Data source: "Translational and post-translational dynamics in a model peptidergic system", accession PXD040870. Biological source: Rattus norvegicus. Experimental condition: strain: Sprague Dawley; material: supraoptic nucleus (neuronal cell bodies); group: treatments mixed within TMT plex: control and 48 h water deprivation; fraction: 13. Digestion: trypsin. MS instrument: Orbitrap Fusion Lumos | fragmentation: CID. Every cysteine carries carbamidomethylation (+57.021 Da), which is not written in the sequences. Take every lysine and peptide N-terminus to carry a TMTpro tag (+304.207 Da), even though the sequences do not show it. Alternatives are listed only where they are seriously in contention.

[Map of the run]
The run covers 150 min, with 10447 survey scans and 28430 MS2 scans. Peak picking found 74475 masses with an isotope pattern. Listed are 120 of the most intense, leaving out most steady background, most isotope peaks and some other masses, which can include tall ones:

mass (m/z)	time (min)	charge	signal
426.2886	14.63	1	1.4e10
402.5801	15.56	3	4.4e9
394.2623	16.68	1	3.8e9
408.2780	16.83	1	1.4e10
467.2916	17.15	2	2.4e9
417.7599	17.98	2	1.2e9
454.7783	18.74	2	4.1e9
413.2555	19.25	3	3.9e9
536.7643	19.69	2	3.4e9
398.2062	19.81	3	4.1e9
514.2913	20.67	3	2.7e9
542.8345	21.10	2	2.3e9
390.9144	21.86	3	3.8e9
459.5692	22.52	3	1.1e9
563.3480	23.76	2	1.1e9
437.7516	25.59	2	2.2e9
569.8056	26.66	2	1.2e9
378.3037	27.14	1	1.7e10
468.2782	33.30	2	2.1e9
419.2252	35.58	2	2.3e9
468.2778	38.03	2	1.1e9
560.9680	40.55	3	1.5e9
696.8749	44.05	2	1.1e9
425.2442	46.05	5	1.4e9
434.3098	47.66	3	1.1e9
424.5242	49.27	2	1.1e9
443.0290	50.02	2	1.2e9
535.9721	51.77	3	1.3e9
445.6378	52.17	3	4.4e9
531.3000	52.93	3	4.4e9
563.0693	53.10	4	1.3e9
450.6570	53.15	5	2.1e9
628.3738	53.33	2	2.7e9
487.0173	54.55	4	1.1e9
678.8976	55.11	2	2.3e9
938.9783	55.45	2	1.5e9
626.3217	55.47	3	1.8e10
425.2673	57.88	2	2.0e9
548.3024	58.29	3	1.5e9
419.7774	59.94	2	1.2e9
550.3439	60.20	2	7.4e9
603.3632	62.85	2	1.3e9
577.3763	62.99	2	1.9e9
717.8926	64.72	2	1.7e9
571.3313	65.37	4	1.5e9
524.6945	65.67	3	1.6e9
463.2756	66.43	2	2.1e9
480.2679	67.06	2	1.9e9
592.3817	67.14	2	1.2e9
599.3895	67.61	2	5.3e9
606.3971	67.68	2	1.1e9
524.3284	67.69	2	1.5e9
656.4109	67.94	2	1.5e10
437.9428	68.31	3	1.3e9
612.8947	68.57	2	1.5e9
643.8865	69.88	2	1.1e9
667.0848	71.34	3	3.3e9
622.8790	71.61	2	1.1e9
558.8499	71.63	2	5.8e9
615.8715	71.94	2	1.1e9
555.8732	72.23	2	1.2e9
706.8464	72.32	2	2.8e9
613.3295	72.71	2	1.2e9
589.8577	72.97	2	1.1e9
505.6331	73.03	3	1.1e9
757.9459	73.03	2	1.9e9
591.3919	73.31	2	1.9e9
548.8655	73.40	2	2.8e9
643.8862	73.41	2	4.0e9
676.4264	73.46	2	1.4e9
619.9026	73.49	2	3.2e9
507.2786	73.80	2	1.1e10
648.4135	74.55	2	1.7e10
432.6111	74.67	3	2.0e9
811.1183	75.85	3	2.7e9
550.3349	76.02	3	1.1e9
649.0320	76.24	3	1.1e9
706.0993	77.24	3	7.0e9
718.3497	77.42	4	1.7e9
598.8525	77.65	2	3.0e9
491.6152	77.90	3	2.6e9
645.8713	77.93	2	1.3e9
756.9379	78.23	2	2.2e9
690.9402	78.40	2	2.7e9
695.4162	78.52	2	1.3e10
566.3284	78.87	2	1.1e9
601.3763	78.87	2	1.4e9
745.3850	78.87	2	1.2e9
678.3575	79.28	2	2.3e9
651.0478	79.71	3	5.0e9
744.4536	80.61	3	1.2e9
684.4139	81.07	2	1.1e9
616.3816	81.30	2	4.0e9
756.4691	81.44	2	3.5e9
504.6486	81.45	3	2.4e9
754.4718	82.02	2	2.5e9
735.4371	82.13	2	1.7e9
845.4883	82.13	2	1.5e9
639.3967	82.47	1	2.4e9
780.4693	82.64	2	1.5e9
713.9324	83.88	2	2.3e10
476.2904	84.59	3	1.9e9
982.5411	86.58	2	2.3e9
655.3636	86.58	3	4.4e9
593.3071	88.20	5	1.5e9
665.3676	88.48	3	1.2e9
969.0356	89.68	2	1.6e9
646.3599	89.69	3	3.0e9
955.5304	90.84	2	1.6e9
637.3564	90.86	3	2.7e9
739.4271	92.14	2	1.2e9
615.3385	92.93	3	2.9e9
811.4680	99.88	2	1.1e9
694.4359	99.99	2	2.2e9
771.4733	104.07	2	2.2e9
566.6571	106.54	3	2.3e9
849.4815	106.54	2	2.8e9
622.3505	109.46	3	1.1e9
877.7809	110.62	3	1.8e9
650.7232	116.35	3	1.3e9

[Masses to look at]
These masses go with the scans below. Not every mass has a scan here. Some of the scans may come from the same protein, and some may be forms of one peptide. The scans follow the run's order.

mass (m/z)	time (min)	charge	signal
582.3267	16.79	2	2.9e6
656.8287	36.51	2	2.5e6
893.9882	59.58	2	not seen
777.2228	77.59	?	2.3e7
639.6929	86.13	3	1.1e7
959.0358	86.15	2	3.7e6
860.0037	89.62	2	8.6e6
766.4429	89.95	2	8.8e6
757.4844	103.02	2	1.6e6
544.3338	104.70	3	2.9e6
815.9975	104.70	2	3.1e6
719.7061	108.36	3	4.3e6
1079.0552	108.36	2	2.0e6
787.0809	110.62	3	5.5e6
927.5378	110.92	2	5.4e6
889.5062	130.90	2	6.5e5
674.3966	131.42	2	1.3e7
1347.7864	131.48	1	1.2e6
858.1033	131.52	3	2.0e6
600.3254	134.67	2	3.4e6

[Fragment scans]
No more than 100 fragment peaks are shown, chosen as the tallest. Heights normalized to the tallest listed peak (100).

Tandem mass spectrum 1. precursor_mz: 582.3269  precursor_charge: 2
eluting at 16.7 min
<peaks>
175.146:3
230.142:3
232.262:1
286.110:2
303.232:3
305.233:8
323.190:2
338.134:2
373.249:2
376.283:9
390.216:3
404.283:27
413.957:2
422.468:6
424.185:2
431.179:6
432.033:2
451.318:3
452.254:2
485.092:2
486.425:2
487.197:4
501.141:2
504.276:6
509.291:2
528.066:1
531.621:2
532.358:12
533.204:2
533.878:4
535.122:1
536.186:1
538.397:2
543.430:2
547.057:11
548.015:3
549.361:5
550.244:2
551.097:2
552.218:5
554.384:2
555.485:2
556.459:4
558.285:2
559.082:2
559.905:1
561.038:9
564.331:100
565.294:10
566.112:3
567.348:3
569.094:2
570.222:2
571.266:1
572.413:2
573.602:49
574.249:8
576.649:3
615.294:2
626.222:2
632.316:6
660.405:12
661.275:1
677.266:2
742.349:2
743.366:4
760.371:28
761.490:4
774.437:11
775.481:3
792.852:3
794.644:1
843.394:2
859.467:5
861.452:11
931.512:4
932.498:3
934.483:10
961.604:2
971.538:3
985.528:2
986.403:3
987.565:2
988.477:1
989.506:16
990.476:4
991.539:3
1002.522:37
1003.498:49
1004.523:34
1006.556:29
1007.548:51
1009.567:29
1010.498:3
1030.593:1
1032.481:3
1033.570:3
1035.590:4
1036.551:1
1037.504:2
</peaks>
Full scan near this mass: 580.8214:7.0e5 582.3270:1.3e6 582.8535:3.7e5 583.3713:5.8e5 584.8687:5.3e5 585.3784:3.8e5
Assignment: VQQNSQR (firm)
Source protein: Multimerin 2 (Mmrn2, A0A8I6GHU7)
Peak assignments:
* 376.283 = a1
* 390.216 = y3
* 404.283 = b1
* 532.358 = b2
* 615.294 = y5-NH3
* 632.316 = y5
* 660.405 = b3
* 742.349 = y6-H2O
* 743.366 = y6-NH3
* 760.371 = y6
* 774.437 = b4
* 861.452 = b5
* 971.538 = b6-H2O
* 989.506 = b6

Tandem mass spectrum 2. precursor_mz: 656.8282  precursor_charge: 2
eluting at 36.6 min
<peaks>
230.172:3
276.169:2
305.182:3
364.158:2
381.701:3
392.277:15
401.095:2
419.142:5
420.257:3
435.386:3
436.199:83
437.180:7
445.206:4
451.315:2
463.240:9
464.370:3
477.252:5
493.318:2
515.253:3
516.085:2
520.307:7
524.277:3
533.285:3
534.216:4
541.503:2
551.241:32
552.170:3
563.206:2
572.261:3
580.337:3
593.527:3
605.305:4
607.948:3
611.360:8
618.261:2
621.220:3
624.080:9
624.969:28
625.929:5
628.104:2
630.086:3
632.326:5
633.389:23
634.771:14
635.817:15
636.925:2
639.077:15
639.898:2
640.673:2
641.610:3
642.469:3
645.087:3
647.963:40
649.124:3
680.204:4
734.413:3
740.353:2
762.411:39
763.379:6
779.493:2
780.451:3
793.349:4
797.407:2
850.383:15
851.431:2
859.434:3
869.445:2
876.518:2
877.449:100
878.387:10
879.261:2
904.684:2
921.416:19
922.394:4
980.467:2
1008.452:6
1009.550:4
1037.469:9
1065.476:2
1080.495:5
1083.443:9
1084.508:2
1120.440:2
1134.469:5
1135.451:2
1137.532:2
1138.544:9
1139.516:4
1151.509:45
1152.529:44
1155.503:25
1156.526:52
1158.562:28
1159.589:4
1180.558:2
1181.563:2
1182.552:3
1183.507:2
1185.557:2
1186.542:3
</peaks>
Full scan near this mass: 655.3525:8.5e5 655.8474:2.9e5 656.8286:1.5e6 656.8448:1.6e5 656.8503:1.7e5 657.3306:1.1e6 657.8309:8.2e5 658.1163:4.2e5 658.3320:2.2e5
Assignment: SAGLEDCTR (firm)
Source protein: Sorbin and SH3 domain containing 1 (Sorbs1, A0A8I6ABE1)
Peak assignments:
* 276.169 = y2
* 436.199 = y3
* 520.307 = b3
* 534.216 = y4-NH3
* 551.241 = y4
* 633.389 = b4
* 762.411 = b5
* 793.349 = y6
* 850.383 = y7
* 859.434 = b6-H2O
* 877.449 = b6
* 921.416 = y8
* 1037.469 = b7
* 1138.544 = b8

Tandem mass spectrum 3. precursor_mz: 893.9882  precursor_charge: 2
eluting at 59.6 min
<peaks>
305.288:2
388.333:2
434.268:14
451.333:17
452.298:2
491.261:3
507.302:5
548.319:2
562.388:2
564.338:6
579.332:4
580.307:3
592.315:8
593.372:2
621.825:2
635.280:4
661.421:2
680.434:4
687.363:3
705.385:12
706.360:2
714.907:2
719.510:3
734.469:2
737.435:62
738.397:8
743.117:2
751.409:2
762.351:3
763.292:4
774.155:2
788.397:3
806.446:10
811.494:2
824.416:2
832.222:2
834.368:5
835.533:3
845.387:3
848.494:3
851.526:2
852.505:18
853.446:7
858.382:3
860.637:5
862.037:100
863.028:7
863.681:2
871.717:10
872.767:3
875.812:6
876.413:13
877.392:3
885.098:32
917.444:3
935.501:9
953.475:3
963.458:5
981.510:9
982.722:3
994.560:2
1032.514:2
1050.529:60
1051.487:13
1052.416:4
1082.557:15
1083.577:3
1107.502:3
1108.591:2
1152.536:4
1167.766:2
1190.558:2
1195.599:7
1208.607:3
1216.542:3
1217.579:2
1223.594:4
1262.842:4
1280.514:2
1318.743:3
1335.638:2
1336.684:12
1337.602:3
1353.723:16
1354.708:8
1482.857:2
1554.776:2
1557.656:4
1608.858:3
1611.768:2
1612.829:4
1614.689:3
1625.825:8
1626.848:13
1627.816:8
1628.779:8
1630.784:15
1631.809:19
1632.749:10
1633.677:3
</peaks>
Assignment: EGTLTEDGTQK (firm)
Source protein: Coagulation factor V (F5, A0A0G2K3W2)
Peak assignments:
* 434.268 = b1
* 451.333 = y1
* 491.261 = b2
* 564.338 = a3
* 592.315 = b3
* 680.434 = y3
* 705.385 = b4
* 737.435 = y4
* 806.446 = b5
* 852.505 = y5
* 935.501 = b6
* 981.510 = y6
* 1032.514 = b7-H2O
* 1050.529 = b7
* 1082.557 = y7
* 1083.577 = y7 iso1
* 1190.558 = b9-H2O
* 1208.607 = b9
* 1336.684 = b10
* 1353.723 = y10
* 1354.708 = y10 iso1

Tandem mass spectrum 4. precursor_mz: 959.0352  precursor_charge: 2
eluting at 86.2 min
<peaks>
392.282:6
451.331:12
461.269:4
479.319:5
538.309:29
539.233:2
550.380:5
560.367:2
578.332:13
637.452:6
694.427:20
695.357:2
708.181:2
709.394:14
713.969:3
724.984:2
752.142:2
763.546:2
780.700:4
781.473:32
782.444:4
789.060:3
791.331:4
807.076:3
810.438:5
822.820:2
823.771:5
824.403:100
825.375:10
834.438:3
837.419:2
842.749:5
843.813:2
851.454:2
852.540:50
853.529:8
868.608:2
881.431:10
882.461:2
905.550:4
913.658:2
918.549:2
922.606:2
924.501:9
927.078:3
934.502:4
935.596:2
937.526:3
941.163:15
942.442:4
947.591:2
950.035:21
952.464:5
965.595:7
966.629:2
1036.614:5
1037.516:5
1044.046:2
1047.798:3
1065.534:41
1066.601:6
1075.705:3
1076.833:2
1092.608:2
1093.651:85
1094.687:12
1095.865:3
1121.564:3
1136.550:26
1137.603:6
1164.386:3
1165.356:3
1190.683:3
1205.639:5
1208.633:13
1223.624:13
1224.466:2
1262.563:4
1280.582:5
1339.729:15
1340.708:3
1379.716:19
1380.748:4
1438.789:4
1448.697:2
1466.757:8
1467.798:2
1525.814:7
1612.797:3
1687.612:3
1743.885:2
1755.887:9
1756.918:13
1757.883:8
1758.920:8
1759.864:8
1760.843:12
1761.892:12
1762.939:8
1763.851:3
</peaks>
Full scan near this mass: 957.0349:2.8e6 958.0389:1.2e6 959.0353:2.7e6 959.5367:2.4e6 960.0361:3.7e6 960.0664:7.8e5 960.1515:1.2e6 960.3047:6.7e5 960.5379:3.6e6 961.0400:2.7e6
Assignment: SSVMDGAIASGVSK (firm)
Source protein: WD repeat domain 20 (Wdr20, A0A8I6A891)
Peak assignments:
* 451.331 = y1
* 461.269 = b2-H2O
* 538.309 = y9-H2O++
* 578.332 = b3
* 694.427 = y4
* 709.394 = b4
* 781.473 = y5
* 824.403 = b5
* 852.540 = y6
* 853.529 = y6 iso1
* 881.431 = b6
* 947.591 = y7-H2O
* 950.035 = parent-H2O++
* 952.464 = b7
* 965.595 = y7
* 1036.614 = y8
* 1065.534 = b8
* 1093.651 = y9
* 1136.550 = b9
* 1190.683 = y10-H2O
* 1205.639 = b10-H2O
* 1208.633 = y10
* 1223.624 = b10
* 1339.729 = y11
* 1379.716 = b12
* 1438.789 = y12
* 1448.697 = b13-H2O
* 1466.757 = b13
* 1525.814 = y13

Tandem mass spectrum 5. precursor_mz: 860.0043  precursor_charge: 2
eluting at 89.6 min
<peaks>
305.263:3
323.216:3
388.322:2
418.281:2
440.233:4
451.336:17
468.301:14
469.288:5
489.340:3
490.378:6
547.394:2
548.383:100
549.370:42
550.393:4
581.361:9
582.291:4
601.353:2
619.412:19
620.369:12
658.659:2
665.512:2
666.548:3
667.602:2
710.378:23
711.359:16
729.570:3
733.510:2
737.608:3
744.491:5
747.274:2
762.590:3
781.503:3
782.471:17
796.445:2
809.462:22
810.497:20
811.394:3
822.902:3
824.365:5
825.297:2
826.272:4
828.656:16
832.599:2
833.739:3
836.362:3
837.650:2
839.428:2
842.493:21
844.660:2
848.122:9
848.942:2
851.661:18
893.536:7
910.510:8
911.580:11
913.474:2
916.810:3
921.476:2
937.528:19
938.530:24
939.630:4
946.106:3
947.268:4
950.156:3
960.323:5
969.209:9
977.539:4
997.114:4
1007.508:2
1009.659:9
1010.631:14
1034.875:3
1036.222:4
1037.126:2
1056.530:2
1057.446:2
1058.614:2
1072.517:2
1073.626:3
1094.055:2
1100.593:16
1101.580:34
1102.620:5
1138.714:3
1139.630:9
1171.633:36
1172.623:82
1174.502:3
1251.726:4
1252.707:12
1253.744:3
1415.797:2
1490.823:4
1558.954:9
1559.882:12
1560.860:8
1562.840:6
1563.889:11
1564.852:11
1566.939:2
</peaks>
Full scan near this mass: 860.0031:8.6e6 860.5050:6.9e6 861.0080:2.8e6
Assignment: YLEVQYAPK (firm)
Source protein: Neural cell adhesion molecule 1 (Ncam1, P13596)
Peak assignments:
* 548.383 = y2
* 581.361 = b2
* 619.412 = y3
* 782.471 = y4
* 809.462 = b4
* 910.510 = y5
* 937.528 = b5
* 1100.593 = b6
* 1171.633 = b7
* 1251.726 = y8

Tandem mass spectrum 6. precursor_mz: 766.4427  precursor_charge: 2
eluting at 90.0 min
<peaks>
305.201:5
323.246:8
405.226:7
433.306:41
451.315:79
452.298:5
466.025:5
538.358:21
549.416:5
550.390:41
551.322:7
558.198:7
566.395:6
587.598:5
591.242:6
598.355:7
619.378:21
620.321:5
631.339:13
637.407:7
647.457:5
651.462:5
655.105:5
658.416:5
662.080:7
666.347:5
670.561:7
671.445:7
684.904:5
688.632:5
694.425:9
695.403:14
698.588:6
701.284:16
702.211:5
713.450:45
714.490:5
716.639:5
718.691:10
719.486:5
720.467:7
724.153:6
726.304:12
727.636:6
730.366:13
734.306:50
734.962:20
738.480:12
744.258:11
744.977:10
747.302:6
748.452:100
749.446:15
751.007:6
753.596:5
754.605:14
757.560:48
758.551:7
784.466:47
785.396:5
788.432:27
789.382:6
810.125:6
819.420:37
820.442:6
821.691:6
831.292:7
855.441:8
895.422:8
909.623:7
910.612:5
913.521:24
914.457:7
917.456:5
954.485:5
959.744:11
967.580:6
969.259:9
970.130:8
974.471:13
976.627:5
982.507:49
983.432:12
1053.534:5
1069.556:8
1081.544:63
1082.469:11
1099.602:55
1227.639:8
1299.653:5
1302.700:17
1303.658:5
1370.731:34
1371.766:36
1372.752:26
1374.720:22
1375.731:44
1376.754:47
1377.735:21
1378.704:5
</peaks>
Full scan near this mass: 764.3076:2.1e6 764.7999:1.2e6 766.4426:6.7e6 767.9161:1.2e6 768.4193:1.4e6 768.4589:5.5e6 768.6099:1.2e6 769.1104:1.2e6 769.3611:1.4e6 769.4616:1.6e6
Assignment: QWEAYVK (firm)
Source protein: ubiquitinyl hydrolase 1 (Usp11, A0A8L2QN44)
Peak assignments:
* 433.306 = y1-H2O
* 451.315 = y1
* 550.390 = y2
* 713.450 = y3
* 730.366 = b3-H2O
* 784.466 = y4
* 819.420 = b4
* 913.521 = y5
* 954.485 = a5
* 982.507 = b5
* 1081.544 = b6
* 1099.602 = y6

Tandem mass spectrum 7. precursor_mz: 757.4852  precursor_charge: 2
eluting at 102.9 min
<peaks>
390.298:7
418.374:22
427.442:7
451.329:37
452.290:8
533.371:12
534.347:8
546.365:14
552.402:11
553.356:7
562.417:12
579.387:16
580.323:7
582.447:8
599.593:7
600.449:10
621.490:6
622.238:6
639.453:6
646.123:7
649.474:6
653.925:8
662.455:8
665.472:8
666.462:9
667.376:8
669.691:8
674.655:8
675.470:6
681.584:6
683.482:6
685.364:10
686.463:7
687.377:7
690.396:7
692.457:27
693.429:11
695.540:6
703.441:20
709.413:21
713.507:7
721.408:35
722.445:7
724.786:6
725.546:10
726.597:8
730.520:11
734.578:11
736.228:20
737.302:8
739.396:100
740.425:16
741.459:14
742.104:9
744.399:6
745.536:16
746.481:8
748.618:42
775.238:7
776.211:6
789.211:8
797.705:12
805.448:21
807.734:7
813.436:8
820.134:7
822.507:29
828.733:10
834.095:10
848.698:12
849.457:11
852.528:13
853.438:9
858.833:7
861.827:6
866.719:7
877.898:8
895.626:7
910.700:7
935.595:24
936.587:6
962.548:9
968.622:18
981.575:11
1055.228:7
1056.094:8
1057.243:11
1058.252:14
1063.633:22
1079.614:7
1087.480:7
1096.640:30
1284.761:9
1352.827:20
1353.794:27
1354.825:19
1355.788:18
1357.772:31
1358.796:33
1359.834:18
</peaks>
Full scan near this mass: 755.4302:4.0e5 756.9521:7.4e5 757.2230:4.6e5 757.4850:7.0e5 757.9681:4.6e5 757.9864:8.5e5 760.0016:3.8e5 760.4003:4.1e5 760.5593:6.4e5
Assignment: LQYLLQK (firm)
Source protein: TatD DNase domain containing 3 (Tatdn3, M0R5U3)
Peak assignments:
* 390.298 = a1
* 451.329 = y1
* 546.365 = b2
* 579.387 = y2
* 692.457 = y3
* 709.413 = b3
* 805.448 = b4-NH3
* 822.507 = b4
* 935.595 = b5
* 936.587 = b5 iso1
* 968.622 = y5
* 1063.633 = b6
* 1079.614 = y6-NH3
* 1096.640 = y6

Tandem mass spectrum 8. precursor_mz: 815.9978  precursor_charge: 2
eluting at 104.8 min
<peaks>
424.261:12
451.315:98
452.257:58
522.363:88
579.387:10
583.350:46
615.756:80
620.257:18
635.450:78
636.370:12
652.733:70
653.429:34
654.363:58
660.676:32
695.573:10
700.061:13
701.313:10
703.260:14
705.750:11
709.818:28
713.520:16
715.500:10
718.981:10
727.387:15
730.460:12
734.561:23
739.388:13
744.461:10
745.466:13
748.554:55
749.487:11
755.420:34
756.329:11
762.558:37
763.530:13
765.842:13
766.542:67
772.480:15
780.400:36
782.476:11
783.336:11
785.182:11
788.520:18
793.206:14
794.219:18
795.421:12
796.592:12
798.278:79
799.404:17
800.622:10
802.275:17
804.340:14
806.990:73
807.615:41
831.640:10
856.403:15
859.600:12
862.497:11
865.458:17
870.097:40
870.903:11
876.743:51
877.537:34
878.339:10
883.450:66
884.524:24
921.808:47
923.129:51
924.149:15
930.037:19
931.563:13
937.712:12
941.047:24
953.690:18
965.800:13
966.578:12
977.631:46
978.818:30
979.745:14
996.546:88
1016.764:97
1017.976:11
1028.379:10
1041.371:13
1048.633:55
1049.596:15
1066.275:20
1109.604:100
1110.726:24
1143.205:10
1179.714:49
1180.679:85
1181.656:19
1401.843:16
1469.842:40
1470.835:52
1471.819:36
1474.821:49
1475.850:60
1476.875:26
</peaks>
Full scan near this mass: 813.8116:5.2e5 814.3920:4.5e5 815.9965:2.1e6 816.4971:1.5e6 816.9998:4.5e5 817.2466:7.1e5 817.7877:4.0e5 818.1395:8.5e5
Assignment: FMATQLLAK (firm)
Source protein: F-actin monooxygenase (Mical3, A0A8I6A4K7)
Peak assignments:
* 451.315 = y1
* 522.363 = y2
* 635.450 = y3
* 636.370 = b3-H2O
* 654.363 = b3
* 748.554 = y4
* 755.420 = b4
* 806.990 = parent-H2O++
* 865.458 = b5-H2O
* 883.450 = b5
* 977.631 = y6
* 996.546 = b6
* 1048.633 = y7
* 1109.604 = b7
* 1179.714 = y8
* 1180.679 = b8

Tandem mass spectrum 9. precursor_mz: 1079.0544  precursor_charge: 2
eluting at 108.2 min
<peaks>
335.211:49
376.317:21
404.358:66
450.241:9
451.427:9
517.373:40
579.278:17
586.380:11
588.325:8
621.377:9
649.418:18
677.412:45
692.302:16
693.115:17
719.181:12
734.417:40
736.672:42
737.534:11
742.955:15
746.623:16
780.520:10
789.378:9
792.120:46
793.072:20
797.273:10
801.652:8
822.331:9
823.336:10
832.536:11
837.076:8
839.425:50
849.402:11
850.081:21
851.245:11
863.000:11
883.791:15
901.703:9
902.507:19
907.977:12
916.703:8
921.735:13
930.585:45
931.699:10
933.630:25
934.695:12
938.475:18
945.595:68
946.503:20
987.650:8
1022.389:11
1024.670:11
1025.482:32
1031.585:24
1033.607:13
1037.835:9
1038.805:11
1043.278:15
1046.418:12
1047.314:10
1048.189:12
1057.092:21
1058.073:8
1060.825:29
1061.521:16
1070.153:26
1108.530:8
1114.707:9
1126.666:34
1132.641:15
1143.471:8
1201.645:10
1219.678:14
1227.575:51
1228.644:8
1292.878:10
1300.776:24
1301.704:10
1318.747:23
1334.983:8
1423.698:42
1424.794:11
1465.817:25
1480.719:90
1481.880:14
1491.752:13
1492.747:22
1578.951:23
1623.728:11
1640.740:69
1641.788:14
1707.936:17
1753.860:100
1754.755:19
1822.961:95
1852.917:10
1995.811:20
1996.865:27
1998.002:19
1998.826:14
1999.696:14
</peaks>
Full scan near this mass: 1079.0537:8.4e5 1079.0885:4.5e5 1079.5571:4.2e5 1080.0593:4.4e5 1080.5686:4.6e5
Assignment: VLCGPVTTSVFLEDCR (firm)
Source protein: Tubulin-specific chaperone C (Tbcc, M0R7S2)
Peak assignments:
* 517.373 = b2
* 649.418 = a3
* 677.412 = b3
* 692.302 = y5
* 734.417 = b4
* 822.331 = y6-NH3
* 938.475 = y7
* 1025.482 = y8
* 1031.585 = b7
* 1108.530 = y9-H2O
* 1132.641 = b8
* 1201.645 = b9-H2O
* 1219.678 = b9
* 1227.575 = y10
* 1318.747 = b10
* 1423.698 = y12
* 1465.817 = b11
* 1480.719 = y13
* 1623.728 = y14-NH3
* 1640.740 = y14
* 1707.936 = b13
* 1753.860 = y15
* 1822.961 = b14

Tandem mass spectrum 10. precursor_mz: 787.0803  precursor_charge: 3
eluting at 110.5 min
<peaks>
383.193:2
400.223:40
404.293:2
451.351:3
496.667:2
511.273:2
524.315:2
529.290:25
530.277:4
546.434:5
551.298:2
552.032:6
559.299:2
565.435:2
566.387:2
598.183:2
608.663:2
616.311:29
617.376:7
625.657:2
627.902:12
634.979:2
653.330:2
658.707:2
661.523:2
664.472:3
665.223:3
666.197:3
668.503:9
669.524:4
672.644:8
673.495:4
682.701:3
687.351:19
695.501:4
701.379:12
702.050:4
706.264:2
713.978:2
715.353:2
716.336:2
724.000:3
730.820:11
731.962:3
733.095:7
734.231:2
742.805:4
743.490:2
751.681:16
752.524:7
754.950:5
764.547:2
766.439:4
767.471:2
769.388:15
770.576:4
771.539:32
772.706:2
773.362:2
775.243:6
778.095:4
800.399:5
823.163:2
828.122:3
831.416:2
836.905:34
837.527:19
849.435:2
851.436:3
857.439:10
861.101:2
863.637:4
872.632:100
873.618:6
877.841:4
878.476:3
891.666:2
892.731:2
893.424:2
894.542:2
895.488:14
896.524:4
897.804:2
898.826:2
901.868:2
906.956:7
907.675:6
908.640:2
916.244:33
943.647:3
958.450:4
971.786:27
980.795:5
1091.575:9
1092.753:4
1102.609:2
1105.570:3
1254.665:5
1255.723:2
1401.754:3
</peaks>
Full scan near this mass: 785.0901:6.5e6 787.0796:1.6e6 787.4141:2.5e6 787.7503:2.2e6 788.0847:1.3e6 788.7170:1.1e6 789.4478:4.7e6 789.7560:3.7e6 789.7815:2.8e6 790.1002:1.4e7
Assignment: VFSQEPVYFTGLASEPGAR (firm)
Source protein: Sortilin (Sort1, O54861)
Peak assignments:
* 383.193 = y4-NH3
* 400.223 = y4
* 404.293 = b1
* 511.273 = y5-H2O
* 529.290 = y5
* 616.311 = y6
* 687.351 = y7
* 766.439 = b4
* 800.399 = y8
* 857.439 = y9
* 878.476 = b5-NH3
* 895.488 = b5
* 1091.575 = b7
* 1105.570 = y11
* 1254.665 = b8
* 1401.754 = b9

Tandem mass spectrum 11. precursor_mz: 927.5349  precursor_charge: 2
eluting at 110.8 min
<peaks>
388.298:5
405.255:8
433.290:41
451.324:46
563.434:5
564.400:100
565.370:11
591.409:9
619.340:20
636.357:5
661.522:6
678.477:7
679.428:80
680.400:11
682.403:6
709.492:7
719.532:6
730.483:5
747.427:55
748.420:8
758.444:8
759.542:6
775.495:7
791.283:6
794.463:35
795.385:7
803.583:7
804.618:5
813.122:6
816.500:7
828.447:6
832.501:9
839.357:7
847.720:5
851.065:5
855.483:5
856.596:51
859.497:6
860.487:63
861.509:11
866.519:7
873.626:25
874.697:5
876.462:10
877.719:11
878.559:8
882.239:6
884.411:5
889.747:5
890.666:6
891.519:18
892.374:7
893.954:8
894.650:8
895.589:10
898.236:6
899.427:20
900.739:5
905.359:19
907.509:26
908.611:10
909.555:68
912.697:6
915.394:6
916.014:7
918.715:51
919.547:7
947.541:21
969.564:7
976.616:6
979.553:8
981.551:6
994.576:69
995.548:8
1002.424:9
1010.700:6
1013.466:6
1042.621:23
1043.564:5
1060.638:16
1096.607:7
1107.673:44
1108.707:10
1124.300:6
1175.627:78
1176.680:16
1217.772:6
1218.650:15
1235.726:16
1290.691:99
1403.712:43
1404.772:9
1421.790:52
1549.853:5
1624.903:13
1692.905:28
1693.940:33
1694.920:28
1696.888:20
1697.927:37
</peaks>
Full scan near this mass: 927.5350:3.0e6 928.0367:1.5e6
Assignment: QWQLSLDDLK (firm)
Source protein: 2',3'-cyclic-nucleotide 3'-phosphodiesterase (Cnp, P13233)
Peak assignments:
* 433.290 = b1
* 451.324 = y1
* 564.400 = y2
* 619.340 = b2
* 679.428 = y3
* 747.427 = b3
* 748.420 = b3 iso1
* 794.463 = y4
* 832.501 = a4
* 860.487 = b4
* 907.509 = y5
* 919.547 = a5
* 947.541 = b5
* 994.576 = y6
* 1042.621 = b6-H2O
* 1043.564 = b6-NH3
* 1060.638 = b6
* 1107.673 = y7
* 1175.627 = b7
* 1218.650 = y8-NH3
* 1235.726 = y8
* 1290.691 = b8
* 1403.712 = b9
* 1404.772 = y9-NH3
* 1421.790 = y9

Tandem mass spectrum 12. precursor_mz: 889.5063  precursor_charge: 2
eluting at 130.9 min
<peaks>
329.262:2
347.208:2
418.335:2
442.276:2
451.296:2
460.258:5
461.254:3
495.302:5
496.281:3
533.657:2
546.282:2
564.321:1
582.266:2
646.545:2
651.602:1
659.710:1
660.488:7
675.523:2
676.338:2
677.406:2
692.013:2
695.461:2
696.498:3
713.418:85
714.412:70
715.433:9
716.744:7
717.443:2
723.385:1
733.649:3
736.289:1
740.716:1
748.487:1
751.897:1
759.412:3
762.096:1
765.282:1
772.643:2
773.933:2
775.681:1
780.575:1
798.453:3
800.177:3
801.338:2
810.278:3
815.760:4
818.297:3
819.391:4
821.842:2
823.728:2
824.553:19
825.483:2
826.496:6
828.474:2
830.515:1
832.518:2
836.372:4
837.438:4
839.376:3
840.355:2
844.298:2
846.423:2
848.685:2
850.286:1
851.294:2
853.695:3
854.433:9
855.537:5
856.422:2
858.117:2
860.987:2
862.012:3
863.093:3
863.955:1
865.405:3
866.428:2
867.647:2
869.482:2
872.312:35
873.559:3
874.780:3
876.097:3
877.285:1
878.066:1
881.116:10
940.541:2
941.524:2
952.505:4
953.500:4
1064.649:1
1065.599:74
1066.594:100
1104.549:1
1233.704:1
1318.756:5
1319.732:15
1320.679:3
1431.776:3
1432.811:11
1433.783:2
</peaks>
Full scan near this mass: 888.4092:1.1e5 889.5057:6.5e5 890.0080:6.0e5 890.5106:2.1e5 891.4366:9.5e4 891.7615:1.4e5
Assignment: LQEYNIPGVIQSL (tentative)
Source protein: Phosphatidate cytidylyltransferase 2 (Cds2, Q91XU8), if the peptide is right
Peak assignments:
* 442.276 = y4-H2O
* 713.418 = y7
* 714.412 = y7 iso1
* 826.496 = y8
* 940.541 = y9
* 952.505 = b5
* 953.500 = b5 iso1
* 1065.599 = b6
* 1318.756 = b9
* 1431.776 = b10

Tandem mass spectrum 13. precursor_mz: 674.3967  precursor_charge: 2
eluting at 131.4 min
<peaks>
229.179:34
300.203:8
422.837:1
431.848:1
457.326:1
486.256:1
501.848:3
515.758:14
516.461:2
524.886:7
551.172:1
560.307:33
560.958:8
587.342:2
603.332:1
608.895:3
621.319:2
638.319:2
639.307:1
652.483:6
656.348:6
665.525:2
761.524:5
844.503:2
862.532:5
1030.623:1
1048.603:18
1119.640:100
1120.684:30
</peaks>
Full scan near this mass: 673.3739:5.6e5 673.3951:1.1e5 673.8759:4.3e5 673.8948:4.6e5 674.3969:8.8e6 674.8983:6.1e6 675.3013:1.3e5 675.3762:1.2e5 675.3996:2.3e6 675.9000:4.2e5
Assignment: ELTITWAPL (firm)
Source protein: Contactin-1 (Cntn1, Q63198)
Peak assignments:
* 300.203 = y3
* 486.256 = y4
* 587.342 = y5
* 844.503 = b5-H2O
* 862.532 = b5
* 1030.623 = b6-H2O
* 1048.603 = b6
* 1119.640 = b7

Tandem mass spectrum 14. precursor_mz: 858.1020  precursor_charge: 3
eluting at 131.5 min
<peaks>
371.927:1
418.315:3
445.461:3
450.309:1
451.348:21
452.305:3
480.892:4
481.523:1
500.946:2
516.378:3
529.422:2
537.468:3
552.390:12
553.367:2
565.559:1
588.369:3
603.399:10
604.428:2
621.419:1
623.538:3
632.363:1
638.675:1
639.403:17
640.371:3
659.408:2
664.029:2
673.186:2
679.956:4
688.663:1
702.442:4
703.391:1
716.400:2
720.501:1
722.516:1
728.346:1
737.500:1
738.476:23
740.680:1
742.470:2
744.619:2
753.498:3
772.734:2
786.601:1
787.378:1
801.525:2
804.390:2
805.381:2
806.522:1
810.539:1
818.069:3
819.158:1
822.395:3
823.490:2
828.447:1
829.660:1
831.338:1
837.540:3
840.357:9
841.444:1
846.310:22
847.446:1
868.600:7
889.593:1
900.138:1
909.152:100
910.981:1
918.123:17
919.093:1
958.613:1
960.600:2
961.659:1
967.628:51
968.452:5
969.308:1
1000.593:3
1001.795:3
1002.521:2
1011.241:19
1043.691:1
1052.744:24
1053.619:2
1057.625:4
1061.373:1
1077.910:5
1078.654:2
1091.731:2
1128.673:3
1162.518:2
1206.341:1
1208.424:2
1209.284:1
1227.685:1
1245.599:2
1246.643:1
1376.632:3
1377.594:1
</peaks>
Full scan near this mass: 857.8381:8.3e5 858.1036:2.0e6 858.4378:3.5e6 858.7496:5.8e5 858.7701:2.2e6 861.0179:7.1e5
Assignment: VGES(ph)FEETLEETVVSTK (speculative) / VGESFEETLEET(ph)VVSTK (speculative) / VGESFEET(ph)LEETVVSTK (speculative)
These differ only in where the modification sits.
Source protein: Alpha-internexin (Ina, P23565), if the peptide is right
Peak assignments (best match):
* 639.403 = y3
* 738.476 = y4
* 837.540 = y5
* 1162.518 = b7
* 1376.632 = b9

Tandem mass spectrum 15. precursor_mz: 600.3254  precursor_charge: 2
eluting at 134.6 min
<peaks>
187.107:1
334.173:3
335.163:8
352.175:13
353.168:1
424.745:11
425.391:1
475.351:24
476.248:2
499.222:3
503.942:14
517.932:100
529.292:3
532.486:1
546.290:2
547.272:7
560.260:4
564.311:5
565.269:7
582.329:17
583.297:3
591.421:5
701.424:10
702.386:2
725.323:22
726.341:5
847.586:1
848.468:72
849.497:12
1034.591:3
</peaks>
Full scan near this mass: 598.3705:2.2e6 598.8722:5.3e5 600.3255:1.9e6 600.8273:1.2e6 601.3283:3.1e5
Assignment: GIPEFWF (firm)
Source protein: Nucleosome assembly protein 1-like 4 (Nap1l4, Q5U2Z3)
Peak assignments:
* 352.175 = y2
* 499.222 = y3
* 560.260 = PEFW internal
* 701.424 = b4
* 725.323 = y5
* 848.468 = b5
* 1034.591 = b6

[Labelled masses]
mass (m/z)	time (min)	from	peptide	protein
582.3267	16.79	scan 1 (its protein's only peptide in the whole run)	VQQNSQR	Mmrn2 (rests on one peptide)
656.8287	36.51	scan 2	SAGLEDCTR	Sorbs1
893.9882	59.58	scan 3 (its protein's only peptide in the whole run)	EGTLTEDGTQK	Coagulation factor V (A0A0G2K3W2) (rests on one peptide)
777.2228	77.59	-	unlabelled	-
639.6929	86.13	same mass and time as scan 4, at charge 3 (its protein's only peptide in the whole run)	SSVMDGAIASGVSK	Wdr20 (rests on one peptide)
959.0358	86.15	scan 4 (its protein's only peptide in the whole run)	SSVMDGAIASGVSK	Wdr20 (rests on one peptide)
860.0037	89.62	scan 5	YLEVQYAPK	Ncam1
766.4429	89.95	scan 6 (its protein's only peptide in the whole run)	QWEAYVK	Usp11 (rests on one peptide)
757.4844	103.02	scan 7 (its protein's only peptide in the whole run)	LQYLLQK	Tatdn3 (rests on one peptide)
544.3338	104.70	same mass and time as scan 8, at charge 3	FMATQLLAK	Mical3
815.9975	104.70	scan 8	FMATQLLAK	Mical3
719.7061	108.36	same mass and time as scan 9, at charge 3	VLCGPVTTSVFLEDCR	Tbcc
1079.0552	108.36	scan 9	VLCGPVTTSVFLEDCR	Tbcc
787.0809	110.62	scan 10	VFSQEPVYFTGLASEPGAR	Sort1
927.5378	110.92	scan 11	QWQLSLDDLK	Cnp
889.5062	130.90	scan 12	LQEYNIPGVIQSL (uncertain)	Cds2, if the peptide is right
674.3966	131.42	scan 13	ELTITWAPL	Cntn1
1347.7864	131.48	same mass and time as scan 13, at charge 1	ELTITWAPL	Cntn1
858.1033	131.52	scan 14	VGES(ph)FEETLEETVVSTK (only a guess)	Ina, if the peptide is right
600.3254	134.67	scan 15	GIPEFWF	Nap1l4